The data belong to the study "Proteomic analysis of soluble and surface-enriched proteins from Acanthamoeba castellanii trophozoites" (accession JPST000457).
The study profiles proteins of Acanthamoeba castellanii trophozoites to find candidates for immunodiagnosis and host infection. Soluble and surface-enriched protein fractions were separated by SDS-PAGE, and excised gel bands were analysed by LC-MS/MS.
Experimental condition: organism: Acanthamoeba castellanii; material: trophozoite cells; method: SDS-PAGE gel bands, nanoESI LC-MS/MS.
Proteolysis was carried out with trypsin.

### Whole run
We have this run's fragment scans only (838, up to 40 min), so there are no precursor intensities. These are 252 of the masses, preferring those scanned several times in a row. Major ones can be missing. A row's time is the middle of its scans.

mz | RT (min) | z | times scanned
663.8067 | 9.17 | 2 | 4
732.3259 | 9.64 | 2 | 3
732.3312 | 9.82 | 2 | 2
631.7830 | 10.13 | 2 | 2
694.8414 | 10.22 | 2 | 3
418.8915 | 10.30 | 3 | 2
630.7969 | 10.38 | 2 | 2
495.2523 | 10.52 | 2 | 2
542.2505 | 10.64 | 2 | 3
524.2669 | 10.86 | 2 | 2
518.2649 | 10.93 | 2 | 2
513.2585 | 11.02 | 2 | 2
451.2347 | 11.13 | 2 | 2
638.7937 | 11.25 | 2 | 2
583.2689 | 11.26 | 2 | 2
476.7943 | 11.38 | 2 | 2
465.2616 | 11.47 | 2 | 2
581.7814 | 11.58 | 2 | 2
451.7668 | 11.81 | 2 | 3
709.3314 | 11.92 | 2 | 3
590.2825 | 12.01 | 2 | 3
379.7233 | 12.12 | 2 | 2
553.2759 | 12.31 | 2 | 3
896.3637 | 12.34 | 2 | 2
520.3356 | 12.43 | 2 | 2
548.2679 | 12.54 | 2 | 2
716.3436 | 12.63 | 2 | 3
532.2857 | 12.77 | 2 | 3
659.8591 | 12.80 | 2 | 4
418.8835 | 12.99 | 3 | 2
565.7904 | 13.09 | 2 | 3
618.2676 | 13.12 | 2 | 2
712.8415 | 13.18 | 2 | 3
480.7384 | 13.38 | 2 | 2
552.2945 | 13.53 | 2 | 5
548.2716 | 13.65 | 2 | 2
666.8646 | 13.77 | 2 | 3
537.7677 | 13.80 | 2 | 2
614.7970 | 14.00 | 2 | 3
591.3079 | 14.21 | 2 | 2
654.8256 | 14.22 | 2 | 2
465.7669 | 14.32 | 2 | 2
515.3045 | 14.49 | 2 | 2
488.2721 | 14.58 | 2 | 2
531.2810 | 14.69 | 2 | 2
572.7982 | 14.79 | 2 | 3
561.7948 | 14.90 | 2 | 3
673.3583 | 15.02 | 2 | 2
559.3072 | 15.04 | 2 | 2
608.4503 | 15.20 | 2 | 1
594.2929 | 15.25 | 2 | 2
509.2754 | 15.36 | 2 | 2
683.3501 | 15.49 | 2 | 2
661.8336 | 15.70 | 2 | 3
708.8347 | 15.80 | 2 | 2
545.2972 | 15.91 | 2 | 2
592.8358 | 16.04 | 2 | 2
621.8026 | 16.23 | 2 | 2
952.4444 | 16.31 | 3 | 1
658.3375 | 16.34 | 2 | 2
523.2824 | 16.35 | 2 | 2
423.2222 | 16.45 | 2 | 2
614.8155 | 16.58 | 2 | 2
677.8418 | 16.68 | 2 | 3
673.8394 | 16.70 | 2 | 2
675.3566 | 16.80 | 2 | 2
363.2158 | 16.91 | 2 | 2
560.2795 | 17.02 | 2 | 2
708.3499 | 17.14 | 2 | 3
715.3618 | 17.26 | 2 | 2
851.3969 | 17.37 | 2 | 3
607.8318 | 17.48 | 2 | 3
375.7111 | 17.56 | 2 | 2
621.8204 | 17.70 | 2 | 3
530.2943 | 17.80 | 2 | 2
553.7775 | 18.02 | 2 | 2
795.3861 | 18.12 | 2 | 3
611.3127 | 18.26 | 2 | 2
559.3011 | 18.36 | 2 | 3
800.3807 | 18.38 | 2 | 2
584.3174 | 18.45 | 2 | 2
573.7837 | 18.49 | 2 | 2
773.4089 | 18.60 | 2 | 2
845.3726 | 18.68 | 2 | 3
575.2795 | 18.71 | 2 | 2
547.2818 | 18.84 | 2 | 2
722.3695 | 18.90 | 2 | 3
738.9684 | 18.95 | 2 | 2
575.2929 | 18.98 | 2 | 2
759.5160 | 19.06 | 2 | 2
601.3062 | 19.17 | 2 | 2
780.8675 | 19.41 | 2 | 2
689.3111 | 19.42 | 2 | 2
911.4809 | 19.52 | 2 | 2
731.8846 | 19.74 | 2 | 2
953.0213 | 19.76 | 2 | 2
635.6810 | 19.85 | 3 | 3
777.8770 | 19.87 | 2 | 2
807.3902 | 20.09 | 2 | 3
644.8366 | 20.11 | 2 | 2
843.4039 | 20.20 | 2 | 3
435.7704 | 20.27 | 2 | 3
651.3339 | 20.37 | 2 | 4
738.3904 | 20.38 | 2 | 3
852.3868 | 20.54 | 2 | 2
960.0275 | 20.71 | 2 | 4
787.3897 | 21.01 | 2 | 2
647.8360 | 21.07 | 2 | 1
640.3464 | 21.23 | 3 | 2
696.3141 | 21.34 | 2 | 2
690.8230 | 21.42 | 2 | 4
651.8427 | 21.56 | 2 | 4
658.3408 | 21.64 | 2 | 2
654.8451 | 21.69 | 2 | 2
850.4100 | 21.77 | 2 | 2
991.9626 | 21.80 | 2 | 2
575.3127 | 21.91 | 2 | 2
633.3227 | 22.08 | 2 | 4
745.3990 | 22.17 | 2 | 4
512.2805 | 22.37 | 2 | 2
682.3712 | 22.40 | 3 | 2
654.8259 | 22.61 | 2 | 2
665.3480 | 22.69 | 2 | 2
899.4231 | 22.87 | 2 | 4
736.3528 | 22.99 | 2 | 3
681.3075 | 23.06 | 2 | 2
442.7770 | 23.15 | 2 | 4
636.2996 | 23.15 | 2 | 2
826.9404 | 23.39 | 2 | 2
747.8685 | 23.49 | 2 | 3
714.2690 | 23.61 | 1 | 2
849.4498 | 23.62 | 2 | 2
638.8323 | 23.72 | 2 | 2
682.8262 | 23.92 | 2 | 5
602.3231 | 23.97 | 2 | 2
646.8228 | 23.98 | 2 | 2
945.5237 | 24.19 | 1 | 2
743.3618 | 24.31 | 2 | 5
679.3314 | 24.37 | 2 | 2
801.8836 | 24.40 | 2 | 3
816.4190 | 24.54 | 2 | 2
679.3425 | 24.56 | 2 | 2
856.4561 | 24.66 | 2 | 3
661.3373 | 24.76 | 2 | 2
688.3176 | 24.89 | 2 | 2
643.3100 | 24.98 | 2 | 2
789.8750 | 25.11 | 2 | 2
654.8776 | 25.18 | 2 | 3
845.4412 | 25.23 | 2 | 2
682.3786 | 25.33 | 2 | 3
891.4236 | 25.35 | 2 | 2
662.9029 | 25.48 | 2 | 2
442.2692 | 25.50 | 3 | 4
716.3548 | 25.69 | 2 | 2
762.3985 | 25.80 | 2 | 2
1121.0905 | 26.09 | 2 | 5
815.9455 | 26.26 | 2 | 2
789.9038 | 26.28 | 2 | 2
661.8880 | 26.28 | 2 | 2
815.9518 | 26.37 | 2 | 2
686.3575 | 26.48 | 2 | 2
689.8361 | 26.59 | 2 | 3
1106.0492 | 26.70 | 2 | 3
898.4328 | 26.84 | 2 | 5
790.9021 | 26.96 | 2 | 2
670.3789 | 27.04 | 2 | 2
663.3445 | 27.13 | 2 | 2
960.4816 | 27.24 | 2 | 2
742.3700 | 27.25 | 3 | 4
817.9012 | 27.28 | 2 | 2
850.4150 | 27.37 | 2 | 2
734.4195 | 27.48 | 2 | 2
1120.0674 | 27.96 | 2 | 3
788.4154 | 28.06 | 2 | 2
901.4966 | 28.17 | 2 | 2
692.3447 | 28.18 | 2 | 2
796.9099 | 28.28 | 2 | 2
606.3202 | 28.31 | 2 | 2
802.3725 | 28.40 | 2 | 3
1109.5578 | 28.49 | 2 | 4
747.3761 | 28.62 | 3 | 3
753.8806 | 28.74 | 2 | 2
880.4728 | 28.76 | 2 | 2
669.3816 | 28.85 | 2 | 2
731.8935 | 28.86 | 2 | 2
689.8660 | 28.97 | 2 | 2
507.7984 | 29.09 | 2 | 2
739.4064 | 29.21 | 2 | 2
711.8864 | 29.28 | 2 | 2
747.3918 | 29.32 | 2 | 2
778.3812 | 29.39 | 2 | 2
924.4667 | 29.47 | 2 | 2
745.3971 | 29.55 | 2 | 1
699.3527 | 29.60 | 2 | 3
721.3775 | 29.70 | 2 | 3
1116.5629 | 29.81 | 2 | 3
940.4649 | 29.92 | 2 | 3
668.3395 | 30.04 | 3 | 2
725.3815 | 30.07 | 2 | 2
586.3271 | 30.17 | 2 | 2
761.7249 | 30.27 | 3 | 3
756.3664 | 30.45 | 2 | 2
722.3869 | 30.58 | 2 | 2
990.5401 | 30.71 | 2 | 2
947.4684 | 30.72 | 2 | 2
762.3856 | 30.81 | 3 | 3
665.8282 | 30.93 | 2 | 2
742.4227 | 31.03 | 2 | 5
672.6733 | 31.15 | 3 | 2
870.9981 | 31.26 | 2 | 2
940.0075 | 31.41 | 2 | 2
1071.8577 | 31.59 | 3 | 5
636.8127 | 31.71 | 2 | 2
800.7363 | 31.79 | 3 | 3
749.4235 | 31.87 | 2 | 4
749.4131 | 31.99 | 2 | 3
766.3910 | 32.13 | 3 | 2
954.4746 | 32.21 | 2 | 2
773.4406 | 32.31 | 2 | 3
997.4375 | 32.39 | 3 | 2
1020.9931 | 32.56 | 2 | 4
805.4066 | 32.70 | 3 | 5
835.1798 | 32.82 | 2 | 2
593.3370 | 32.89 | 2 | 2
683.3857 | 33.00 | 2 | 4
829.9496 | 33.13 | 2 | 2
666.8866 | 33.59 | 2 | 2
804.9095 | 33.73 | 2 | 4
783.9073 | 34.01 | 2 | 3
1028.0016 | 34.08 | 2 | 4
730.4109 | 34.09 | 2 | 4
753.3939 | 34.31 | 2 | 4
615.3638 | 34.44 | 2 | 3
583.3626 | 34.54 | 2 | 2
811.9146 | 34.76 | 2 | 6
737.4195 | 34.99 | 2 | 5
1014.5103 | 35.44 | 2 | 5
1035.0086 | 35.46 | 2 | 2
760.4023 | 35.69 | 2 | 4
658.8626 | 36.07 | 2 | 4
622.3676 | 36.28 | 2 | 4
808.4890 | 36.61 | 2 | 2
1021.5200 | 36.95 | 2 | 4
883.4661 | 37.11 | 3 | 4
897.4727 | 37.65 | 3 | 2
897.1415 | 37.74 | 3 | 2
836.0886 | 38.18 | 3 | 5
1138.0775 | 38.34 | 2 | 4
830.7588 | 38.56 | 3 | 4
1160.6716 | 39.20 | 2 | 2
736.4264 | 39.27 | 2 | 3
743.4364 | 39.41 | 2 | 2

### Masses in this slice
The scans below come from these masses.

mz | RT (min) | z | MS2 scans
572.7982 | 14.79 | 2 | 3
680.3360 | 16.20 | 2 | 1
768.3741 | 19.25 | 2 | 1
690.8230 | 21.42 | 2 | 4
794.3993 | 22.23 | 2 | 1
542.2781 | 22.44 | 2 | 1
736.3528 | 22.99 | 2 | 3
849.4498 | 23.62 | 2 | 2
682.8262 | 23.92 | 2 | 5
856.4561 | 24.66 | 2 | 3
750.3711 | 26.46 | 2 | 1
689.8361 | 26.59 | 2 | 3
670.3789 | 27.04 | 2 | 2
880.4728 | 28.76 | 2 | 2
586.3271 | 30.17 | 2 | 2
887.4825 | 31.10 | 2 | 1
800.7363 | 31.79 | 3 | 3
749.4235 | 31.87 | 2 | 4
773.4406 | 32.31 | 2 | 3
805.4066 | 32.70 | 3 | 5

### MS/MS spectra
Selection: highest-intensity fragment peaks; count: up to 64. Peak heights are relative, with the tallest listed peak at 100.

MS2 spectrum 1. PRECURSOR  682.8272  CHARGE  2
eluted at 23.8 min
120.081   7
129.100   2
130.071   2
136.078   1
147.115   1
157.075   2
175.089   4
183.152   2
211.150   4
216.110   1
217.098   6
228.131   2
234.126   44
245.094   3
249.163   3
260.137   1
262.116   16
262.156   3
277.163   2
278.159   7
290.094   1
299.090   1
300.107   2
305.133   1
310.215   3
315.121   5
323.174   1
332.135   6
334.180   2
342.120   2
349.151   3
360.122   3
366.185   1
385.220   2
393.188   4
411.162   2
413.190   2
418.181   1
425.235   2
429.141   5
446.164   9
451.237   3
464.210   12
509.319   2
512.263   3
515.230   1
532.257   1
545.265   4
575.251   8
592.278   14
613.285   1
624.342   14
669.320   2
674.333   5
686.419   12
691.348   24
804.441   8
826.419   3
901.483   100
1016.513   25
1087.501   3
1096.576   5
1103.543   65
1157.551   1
Peak identities: 901.483 = y8, 1103.543 = y10, 234.126 = a2, 1016.513 = y9, 691.348 = y6, 262.116 = b2, 592.278 = y5, 464.210 = y4, 446.164 = b4-H2O, 804.441 = y7, 575.251 = y5-NH3, 120.081 = imm. F, 451.237 = y8++, 349.151 = b3, 310.215 = internal PIV, 245.094 = b2-NH3, 1087.501 = b10, 147.115 = y1
ID: NFSDPIVQADMK
Confidence in the match: 99%

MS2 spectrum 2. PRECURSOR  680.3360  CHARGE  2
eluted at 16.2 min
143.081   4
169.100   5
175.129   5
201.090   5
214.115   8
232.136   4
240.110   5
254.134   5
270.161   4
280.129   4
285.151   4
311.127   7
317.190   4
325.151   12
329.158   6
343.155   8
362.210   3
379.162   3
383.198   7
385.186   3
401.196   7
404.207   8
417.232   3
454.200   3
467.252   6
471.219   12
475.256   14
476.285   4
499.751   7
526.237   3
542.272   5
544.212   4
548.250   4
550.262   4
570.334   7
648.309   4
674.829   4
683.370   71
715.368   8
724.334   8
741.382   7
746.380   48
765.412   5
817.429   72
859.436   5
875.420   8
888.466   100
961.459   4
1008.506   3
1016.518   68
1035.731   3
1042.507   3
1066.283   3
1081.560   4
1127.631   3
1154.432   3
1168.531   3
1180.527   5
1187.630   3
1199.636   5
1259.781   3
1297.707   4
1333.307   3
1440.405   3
Peak identities: 888.466 = y9, 817.429 = y8, 1016.518 = y10, 746.380 = y7, 475.256 = y4, 325.151 = b4-H2O, 471.219 = b5, 214.115 = b3, 343.155 = b4, 499.751 = y10-H2O++, 143.081 = b2, 454.200 = b5-NH3
ID: AAAEQAAAEATQAR isolated at M+1
Confidence in the match: 99%

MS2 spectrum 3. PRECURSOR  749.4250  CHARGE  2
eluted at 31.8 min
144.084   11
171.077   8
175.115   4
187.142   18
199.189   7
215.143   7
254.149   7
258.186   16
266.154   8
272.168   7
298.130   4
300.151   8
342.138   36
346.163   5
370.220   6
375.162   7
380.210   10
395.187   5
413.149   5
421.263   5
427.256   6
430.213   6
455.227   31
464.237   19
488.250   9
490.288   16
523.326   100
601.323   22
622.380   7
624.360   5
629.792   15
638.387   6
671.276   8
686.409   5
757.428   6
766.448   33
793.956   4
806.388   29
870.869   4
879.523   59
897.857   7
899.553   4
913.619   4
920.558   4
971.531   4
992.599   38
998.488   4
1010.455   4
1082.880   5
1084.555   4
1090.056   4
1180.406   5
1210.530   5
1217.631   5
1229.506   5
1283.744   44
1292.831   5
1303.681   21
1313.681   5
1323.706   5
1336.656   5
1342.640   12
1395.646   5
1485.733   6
Peak identities: 879.523 = y9, 1283.744 = y13, 992.599 = y10, 766.448 = y8, 601.323 = b6-H2O, 187.142 = a2, 488.250 = b5-H2O, 254.149 = b3-H2O, 215.143 = b2, 622.380 = y6
ID: TLGSFILSGIPPAPK
Confidence in the match: 90%

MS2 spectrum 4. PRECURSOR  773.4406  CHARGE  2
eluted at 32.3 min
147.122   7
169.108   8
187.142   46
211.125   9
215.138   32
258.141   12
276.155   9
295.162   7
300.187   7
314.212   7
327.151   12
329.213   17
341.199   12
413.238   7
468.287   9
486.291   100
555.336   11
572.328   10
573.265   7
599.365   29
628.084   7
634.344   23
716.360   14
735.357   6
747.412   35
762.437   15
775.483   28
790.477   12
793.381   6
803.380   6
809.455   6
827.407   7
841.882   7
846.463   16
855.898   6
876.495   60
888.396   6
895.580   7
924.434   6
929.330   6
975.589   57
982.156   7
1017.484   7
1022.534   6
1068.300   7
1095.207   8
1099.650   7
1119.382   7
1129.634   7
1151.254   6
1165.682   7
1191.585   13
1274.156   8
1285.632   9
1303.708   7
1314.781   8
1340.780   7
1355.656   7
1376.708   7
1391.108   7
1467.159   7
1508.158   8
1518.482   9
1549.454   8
Peak identities: 486.291 = y4, 187.142 = a2, 215.138 = b2, 762.437 = y6, 258.141 = y2-H2O, 276.155 = y2, 468.287 = y4-H2O
ID: TIVSGLVNYIPIEK
Confidence in the match: 99%

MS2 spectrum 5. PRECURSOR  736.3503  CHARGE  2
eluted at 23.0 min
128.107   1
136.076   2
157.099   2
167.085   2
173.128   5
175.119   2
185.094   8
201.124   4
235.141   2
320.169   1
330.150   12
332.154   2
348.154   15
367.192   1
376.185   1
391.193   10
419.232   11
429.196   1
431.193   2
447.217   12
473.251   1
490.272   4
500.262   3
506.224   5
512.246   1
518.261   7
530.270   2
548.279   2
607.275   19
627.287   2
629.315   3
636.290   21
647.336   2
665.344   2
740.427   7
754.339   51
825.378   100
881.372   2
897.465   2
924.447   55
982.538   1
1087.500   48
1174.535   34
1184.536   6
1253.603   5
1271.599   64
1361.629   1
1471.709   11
Peak identities: 825.378 = y7, 1271.599 = y11, 924.447 = y8, 754.339 = y6, 1087.500 = y9, 1174.535 = y10, 636.290 = y11++, 607.275 = y5, 348.154 = internal PSY, 1471.709 = parent, 419.232 = internal VAFT, 391.193 = y3, 185.094 = internal PS, 518.261 = internal PSYVA, 1253.603 = y11-H2O, 173.128 = a2, 506.224 = y4, 201.124 = b2, 175.119 = y1, 647.336 = b6, 548.279 = b5, 136.076 = imm. Y, 530.270 = b5-H2O, 627.287 = y11-H2O++, 157.099 = internal PS-CO, 367.192 = b4-H2O
ID: VTPSYVAFTDSER
Confidence in the match: 99%

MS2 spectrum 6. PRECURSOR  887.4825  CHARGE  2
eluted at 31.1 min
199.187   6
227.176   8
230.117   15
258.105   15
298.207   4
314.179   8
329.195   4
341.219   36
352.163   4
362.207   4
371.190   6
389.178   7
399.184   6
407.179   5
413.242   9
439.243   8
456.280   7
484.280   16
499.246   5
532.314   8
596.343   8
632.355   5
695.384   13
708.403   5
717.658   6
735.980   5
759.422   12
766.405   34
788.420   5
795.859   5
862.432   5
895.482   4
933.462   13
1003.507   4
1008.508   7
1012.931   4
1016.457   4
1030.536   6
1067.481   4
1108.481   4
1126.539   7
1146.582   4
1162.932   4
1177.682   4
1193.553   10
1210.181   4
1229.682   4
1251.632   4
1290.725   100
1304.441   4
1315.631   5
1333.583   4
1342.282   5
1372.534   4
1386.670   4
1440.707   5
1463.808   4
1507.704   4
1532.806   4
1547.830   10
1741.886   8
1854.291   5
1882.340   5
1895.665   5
Peak identities: 1290.725 = y13, 341.219 = b3, 766.405 = y7, 484.280 = b4, 695.384 = y6, 1547.830 = y15, 532.314 = y5, 227.176 = b2, 362.207 = y3, 895.482 = b9
ID: IINE(me)PTAAALAYGLTNK
Confidence in the match: 90%

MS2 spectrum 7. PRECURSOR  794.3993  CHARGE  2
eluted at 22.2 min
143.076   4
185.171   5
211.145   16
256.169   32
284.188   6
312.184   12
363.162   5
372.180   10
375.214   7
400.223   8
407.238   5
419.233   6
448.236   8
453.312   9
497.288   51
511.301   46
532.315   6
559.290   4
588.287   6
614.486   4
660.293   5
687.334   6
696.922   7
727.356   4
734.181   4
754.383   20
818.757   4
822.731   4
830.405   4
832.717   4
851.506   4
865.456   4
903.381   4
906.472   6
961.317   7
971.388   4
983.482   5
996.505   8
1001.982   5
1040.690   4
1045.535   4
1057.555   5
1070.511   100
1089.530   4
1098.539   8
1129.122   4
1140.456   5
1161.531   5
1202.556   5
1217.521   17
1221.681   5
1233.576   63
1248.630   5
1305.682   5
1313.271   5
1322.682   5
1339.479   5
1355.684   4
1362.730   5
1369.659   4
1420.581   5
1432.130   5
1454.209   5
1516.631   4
Peak identities: 1070.511 = y10, 1233.576 = y11, 497.288 = y5, 256.169 = b3, 754.383 = y7, 400.223 = y4
ID: AALVYGQMNE(me)PPGAR
Confidence in the match: 35%

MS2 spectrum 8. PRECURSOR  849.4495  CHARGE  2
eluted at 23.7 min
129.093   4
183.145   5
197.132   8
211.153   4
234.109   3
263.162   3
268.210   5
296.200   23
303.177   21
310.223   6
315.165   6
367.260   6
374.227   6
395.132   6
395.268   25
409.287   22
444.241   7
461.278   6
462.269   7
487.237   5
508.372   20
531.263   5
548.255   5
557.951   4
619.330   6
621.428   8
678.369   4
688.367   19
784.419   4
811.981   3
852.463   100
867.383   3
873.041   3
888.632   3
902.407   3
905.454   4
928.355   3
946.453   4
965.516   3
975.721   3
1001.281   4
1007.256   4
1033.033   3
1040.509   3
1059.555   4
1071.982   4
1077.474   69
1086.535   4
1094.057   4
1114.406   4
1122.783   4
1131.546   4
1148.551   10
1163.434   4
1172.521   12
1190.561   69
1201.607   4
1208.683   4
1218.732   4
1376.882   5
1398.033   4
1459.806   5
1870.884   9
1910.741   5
Peak identities: 1190.561 = y11, 1077.474 = y10, 409.287 = b4, 303.177 = y2, 621.428 = b6
ID: IPVVVISGSPTTEDQR
Confidence in the match: 85%

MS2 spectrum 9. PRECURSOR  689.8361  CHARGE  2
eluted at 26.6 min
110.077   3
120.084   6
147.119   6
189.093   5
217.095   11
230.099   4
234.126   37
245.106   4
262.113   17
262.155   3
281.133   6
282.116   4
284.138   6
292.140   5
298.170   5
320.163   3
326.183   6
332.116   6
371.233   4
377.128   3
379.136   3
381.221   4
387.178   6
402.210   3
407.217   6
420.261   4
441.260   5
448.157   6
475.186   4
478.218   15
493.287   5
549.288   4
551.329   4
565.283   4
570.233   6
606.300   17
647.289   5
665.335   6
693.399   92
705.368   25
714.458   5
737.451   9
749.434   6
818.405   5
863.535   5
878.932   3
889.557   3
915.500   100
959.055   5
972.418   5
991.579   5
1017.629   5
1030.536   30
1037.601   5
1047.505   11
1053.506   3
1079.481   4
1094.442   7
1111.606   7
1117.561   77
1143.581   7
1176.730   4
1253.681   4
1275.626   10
Peak identities: -
ID: none found

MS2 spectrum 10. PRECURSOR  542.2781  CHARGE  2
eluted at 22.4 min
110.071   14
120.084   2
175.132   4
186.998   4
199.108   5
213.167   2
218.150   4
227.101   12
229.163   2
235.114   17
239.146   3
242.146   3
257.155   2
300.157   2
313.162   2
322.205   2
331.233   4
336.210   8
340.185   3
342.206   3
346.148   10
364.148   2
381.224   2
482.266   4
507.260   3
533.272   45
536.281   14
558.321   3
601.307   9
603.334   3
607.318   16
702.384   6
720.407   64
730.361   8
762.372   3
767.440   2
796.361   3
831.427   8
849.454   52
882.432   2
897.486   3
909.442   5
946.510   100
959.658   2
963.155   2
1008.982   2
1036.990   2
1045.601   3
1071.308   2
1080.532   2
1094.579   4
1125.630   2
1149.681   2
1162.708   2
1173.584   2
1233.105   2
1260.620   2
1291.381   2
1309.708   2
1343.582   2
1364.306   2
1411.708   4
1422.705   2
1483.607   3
Peak identities: 946.510 = y8, 720.407 = y6, 849.454 = y7, 533.272 = parent-H2O++, 235.114 = b2, 607.318 = y5, 536.281 = y4, 110.071 = imm. H, 227.101 = internal PE, 346.148 = b3-H2O, 601.307 = b6-H2O, 831.427 = y7-H2O, 702.384 = y6-H2O, 909.442 = b8, 199.108 = internal PE-CO, 762.372 = b7, 340.185 = internal PEL, 120.084 = imm. F
ID: HPELAAE(me)FR
Confidence in the match: 90%

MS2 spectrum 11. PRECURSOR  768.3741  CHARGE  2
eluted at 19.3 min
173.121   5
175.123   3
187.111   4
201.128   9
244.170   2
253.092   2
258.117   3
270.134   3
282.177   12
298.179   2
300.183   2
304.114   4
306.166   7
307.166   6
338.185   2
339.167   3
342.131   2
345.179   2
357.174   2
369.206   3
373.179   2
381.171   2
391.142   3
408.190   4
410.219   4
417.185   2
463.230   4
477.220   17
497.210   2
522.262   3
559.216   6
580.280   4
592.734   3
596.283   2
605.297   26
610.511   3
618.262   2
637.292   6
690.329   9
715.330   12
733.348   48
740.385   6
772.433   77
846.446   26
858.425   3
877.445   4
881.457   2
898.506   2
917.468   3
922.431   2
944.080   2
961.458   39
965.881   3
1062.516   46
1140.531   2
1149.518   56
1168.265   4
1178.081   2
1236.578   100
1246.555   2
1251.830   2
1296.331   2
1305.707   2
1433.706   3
Peak identities: -
ID: none found

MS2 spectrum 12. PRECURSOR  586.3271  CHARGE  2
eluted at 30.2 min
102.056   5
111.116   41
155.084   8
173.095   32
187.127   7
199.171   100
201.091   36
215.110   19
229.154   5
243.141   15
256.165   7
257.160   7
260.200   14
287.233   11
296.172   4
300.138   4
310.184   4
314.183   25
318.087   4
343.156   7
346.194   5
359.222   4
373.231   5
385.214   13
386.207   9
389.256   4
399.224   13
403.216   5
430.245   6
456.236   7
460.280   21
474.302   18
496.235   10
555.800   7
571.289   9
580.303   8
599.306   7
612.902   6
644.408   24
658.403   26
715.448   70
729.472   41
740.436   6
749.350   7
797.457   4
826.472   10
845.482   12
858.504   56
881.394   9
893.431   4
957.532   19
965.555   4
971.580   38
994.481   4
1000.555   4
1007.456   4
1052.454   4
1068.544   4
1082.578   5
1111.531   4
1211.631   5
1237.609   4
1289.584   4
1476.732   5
Peak identities: 715.448 = y7, 858.504 = y8, 971.580 = y9, 201.091 = b2, 173.095 = a2, 644.408 = y6, 460.280 = y4, 260.200 = y2, 385.214 = internal ALAE, 599.306 = b6, 102.056 = imm. E
ID: AELE(me)AALAELK
Confidence in the match: 90%

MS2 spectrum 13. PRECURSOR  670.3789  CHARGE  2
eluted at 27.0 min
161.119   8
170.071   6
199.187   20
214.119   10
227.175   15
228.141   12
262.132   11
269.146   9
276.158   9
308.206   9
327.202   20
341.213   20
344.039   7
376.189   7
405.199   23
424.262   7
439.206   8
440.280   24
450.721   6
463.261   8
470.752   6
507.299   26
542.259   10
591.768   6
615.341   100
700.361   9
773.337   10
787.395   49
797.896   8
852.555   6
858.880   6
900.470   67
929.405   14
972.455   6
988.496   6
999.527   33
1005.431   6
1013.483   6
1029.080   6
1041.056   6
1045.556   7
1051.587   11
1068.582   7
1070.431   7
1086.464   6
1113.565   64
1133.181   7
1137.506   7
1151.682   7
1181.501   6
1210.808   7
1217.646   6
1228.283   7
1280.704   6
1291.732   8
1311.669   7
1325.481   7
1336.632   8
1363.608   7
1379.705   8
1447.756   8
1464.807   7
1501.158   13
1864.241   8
Peak identities: -
ID: unidentified

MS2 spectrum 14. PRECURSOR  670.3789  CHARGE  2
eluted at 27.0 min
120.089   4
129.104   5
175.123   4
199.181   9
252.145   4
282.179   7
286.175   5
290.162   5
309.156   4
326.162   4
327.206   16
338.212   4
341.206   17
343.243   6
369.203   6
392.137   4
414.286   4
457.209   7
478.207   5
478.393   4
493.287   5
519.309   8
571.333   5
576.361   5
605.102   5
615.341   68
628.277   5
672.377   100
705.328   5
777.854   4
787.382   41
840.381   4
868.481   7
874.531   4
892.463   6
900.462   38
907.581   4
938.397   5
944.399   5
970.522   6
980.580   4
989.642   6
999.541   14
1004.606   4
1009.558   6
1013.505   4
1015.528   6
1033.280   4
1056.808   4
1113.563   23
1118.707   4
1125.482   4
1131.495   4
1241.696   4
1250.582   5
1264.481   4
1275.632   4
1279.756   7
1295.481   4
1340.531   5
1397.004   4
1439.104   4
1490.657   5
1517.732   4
Peak identities: -
ID: no reliable match

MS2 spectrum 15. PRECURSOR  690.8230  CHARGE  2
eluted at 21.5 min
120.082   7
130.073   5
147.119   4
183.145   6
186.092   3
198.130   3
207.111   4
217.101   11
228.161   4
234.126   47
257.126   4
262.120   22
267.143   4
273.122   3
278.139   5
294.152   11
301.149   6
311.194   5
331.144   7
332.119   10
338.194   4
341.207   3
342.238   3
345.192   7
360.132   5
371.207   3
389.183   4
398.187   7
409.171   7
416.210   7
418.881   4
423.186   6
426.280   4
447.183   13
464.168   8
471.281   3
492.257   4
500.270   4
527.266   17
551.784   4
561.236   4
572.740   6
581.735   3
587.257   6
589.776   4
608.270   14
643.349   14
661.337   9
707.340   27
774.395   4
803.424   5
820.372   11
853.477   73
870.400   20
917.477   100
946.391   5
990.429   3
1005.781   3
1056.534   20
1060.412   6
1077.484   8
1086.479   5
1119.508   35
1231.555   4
Relative to scan 1, this peptide measures about 15.99 Da heavier. The peaks in common include that scan's b2. Shifted by that mass: scan 1's y5 to 608.270, y6 to 707.340, y8 to 917.477.
Peak identities: 917.477 = y8, 853.477 = y8-CH4SO, 234.126 = a2, 707.340 = y6, 262.120 = b2, 608.270 = y5, 294.152 = y2, 332.119 = b3-NH3, 464.168 = b4, 120.082 = imm. F, 409.171 = y3, 331.144 = b3-H2O, 561.236 = b5
ID: NFSDPIVQADM(ox)K
Confidence in the match: 95%

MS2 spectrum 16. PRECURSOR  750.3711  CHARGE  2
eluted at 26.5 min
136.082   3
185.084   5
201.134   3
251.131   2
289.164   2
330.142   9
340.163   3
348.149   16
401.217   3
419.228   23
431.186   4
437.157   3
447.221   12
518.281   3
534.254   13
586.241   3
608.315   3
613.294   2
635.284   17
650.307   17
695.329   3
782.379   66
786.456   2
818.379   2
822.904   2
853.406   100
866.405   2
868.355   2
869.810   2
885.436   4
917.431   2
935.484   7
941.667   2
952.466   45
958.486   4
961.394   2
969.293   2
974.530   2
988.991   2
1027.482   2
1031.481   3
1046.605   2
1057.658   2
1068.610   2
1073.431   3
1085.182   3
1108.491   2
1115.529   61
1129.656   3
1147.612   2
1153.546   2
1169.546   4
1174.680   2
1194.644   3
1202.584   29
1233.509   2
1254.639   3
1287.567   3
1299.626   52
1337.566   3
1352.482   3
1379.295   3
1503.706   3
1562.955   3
Against scan 5, this peptide measures about 28.04 Da heavier. Shifted by that mass: that scan's y3 to 419.228, y4 to 534.254, y6 to 782.379, y7 to 853.406, y8 to 952.466.
Peak identities: 853.406 = y7, 782.379 = y6, 1115.529 = y9, 1299.626 = y11, 952.466 = y8, 1202.584 = y10, 419.228 = y3, 650.307 = y11++, 534.254 = y4, 401.217 = y3-H2O
ID: VTPSYVAFTDSE(me)R(me)
Confidence in the match: 85%

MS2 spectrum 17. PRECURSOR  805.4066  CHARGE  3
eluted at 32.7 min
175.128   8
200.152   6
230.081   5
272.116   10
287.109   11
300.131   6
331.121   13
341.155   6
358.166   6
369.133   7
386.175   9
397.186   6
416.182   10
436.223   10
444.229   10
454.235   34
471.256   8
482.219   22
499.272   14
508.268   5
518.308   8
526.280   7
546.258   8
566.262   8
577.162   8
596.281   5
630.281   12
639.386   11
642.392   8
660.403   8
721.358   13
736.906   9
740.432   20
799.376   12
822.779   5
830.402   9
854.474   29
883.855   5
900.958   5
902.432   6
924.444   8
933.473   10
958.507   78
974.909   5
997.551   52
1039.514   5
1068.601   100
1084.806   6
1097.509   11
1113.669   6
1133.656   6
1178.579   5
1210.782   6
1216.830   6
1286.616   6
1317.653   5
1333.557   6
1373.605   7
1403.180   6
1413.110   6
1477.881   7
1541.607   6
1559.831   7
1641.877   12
Peak identities: 1068.601 = y9, 958.507 = y18++, 997.551 = y8, 854.474 = y7, 482.219 = b5-NH3, 740.432 = y6, 499.272 = y8++, 639.386 = y5, 736.906 = y13++, 386.175 = b4, 924.444 = b10-H2O, 526.280 = y9-NH3++, 230.081 = internal DN
ID: VGDNITGGDIFGTVAE(me)NTLITHR
Confidence in the match: 35%

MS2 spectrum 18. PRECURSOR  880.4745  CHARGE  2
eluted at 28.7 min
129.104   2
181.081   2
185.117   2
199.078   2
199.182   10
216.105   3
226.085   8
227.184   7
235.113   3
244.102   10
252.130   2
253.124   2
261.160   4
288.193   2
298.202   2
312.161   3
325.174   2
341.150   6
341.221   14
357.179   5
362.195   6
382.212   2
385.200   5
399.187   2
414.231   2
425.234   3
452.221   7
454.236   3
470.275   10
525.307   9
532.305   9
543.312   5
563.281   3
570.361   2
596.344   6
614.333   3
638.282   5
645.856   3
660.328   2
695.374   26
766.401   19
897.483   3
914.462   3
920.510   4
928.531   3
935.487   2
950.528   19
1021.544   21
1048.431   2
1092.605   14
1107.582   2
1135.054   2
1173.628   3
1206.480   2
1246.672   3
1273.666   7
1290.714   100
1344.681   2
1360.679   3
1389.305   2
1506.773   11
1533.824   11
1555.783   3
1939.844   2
Relative to scan 6, this peptide measures about 14.02 Da lighter. The peaks in common include that scan's b3, y5, y6, y7 and y13.
Peak identities: 1290.714 = y13, 695.374 = y6, 766.401 = y7, 950.528 = y9, 1092.605 = y11, 341.221 = b3, 199.182 = a2, 525.307 = internal PTAAAL, 532.305 = y5, 1273.666 = y13-NH3, 357.179 = internal INE, 261.160 = y2, 645.856 = y13++, 399.187 = internal EPTA
ID: IINEPTAAALAYGLTNK
Confidence in the match: 99%

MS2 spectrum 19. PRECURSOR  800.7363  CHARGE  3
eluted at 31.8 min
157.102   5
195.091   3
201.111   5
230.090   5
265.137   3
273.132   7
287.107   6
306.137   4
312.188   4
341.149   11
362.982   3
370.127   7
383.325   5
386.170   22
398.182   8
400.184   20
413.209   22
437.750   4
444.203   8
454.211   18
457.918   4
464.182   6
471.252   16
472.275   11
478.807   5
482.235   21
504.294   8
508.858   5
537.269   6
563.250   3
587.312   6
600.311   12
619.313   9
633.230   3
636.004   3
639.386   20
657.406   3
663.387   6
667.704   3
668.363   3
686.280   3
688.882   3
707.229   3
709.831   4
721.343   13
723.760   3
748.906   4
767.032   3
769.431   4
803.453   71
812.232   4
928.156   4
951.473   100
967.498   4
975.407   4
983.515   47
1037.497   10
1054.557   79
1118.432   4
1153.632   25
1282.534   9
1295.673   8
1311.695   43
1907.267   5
Peak identities: 951.473 = y18++, 1054.557 = y9, 983.515 = y8, 1311.695 = y12, 1153.632 = y10, 386.170 = b4, 639.386 = y5, 444.203 = internal DNIT
ID: VGDNITGGDIFGTVAENTLITHR
Confidence in the match: 90%

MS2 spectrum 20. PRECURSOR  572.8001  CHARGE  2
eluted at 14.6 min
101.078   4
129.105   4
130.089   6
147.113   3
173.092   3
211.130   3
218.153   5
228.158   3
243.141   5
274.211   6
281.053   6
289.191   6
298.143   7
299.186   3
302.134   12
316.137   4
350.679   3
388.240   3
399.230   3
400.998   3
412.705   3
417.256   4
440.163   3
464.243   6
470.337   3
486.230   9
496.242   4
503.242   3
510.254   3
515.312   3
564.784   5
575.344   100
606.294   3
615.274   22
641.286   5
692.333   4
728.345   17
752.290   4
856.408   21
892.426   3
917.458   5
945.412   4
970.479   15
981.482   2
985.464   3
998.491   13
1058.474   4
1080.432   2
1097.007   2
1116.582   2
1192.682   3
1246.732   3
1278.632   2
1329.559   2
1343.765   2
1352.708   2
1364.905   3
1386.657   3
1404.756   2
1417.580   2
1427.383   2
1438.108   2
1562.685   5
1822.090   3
Peak identities: 615.274 = b5, 856.408 = b7, 998.491 = b9, 486.230 = b4, 289.191 = y3, 917.458 = y8, 218.153 = y2, 147.113 = y1
ID: ARE(me)DELQAAK
Confidence in the match: 65%
Other possibilities: ARED(me)ELQAAK - 25%
Too few site-determining ions to place the modification firmly.

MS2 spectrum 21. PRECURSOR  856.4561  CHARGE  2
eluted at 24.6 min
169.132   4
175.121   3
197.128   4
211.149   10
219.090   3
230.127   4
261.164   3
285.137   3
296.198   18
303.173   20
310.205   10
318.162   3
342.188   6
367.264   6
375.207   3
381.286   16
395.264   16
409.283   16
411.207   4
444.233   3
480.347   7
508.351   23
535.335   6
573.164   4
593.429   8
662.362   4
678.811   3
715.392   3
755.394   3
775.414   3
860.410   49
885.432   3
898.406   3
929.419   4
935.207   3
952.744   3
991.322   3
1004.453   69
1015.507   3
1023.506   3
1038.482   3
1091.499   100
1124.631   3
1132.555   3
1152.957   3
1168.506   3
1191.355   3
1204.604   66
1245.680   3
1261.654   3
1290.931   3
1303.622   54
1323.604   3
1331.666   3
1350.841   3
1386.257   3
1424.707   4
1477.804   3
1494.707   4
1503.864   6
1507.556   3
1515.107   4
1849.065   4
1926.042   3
Peak identities: 1091.499 = y10, 1004.453 = y9, 1204.604 = y11, 860.410 = y7, 508.351 = b5, 303.173 = y2, 296.198 = internal PVV, 395.264 = internal PVVV, 381.286 = a4, 409.283 = b4, 197.128 = internal PV, 929.419 = y8-H2O, 169.132 = internal PV-CO, 175.121 = y1
ID: IPVVVISGSPTTE(me)DQR
Confidence in the match: 25%
Other possibilities: IPVVVISGSPTTED(me)QR - 10%
Too few site-determining ions to place the modification firmly.

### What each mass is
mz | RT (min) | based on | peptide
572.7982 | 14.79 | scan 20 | ARE(me)DELQAAK (site uncertain)
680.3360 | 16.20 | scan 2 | AAAEQAAAEATQAR isolated at M+1
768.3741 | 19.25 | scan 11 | unknown
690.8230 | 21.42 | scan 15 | NFSDPIVQADM(ox)K
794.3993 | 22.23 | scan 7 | AALVYGQMNE(me)PPGAR (only a guess)
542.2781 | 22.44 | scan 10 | HPELAAE(me)FR
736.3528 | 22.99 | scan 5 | VTPSYVAFTDSER
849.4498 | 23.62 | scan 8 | IPVVVISGSPTTEDQR
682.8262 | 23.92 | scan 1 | NFSDPIVQADMK
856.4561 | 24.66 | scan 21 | IPVVVISGSPTTE(me)DQR (only a guess)
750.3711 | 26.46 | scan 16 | VTPSYVAFTDSE(me)R(me)
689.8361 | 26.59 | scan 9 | unknown
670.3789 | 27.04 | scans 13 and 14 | unknown
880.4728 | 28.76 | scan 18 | IINEPTAAALAYGLTNK
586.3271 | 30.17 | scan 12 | AELE(me)AALAELK
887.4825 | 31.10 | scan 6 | IINE(me)PTAAALAYGLTNK
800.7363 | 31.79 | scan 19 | VGDNITGGDIFGTVAENTLITHR
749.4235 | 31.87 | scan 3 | TLGSFILSGIPPAPK
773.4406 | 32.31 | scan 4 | TIVSGLVNYIPIEK
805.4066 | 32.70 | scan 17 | VGDNITGGDIFGTVAE(me)NTLITHR (only a guess)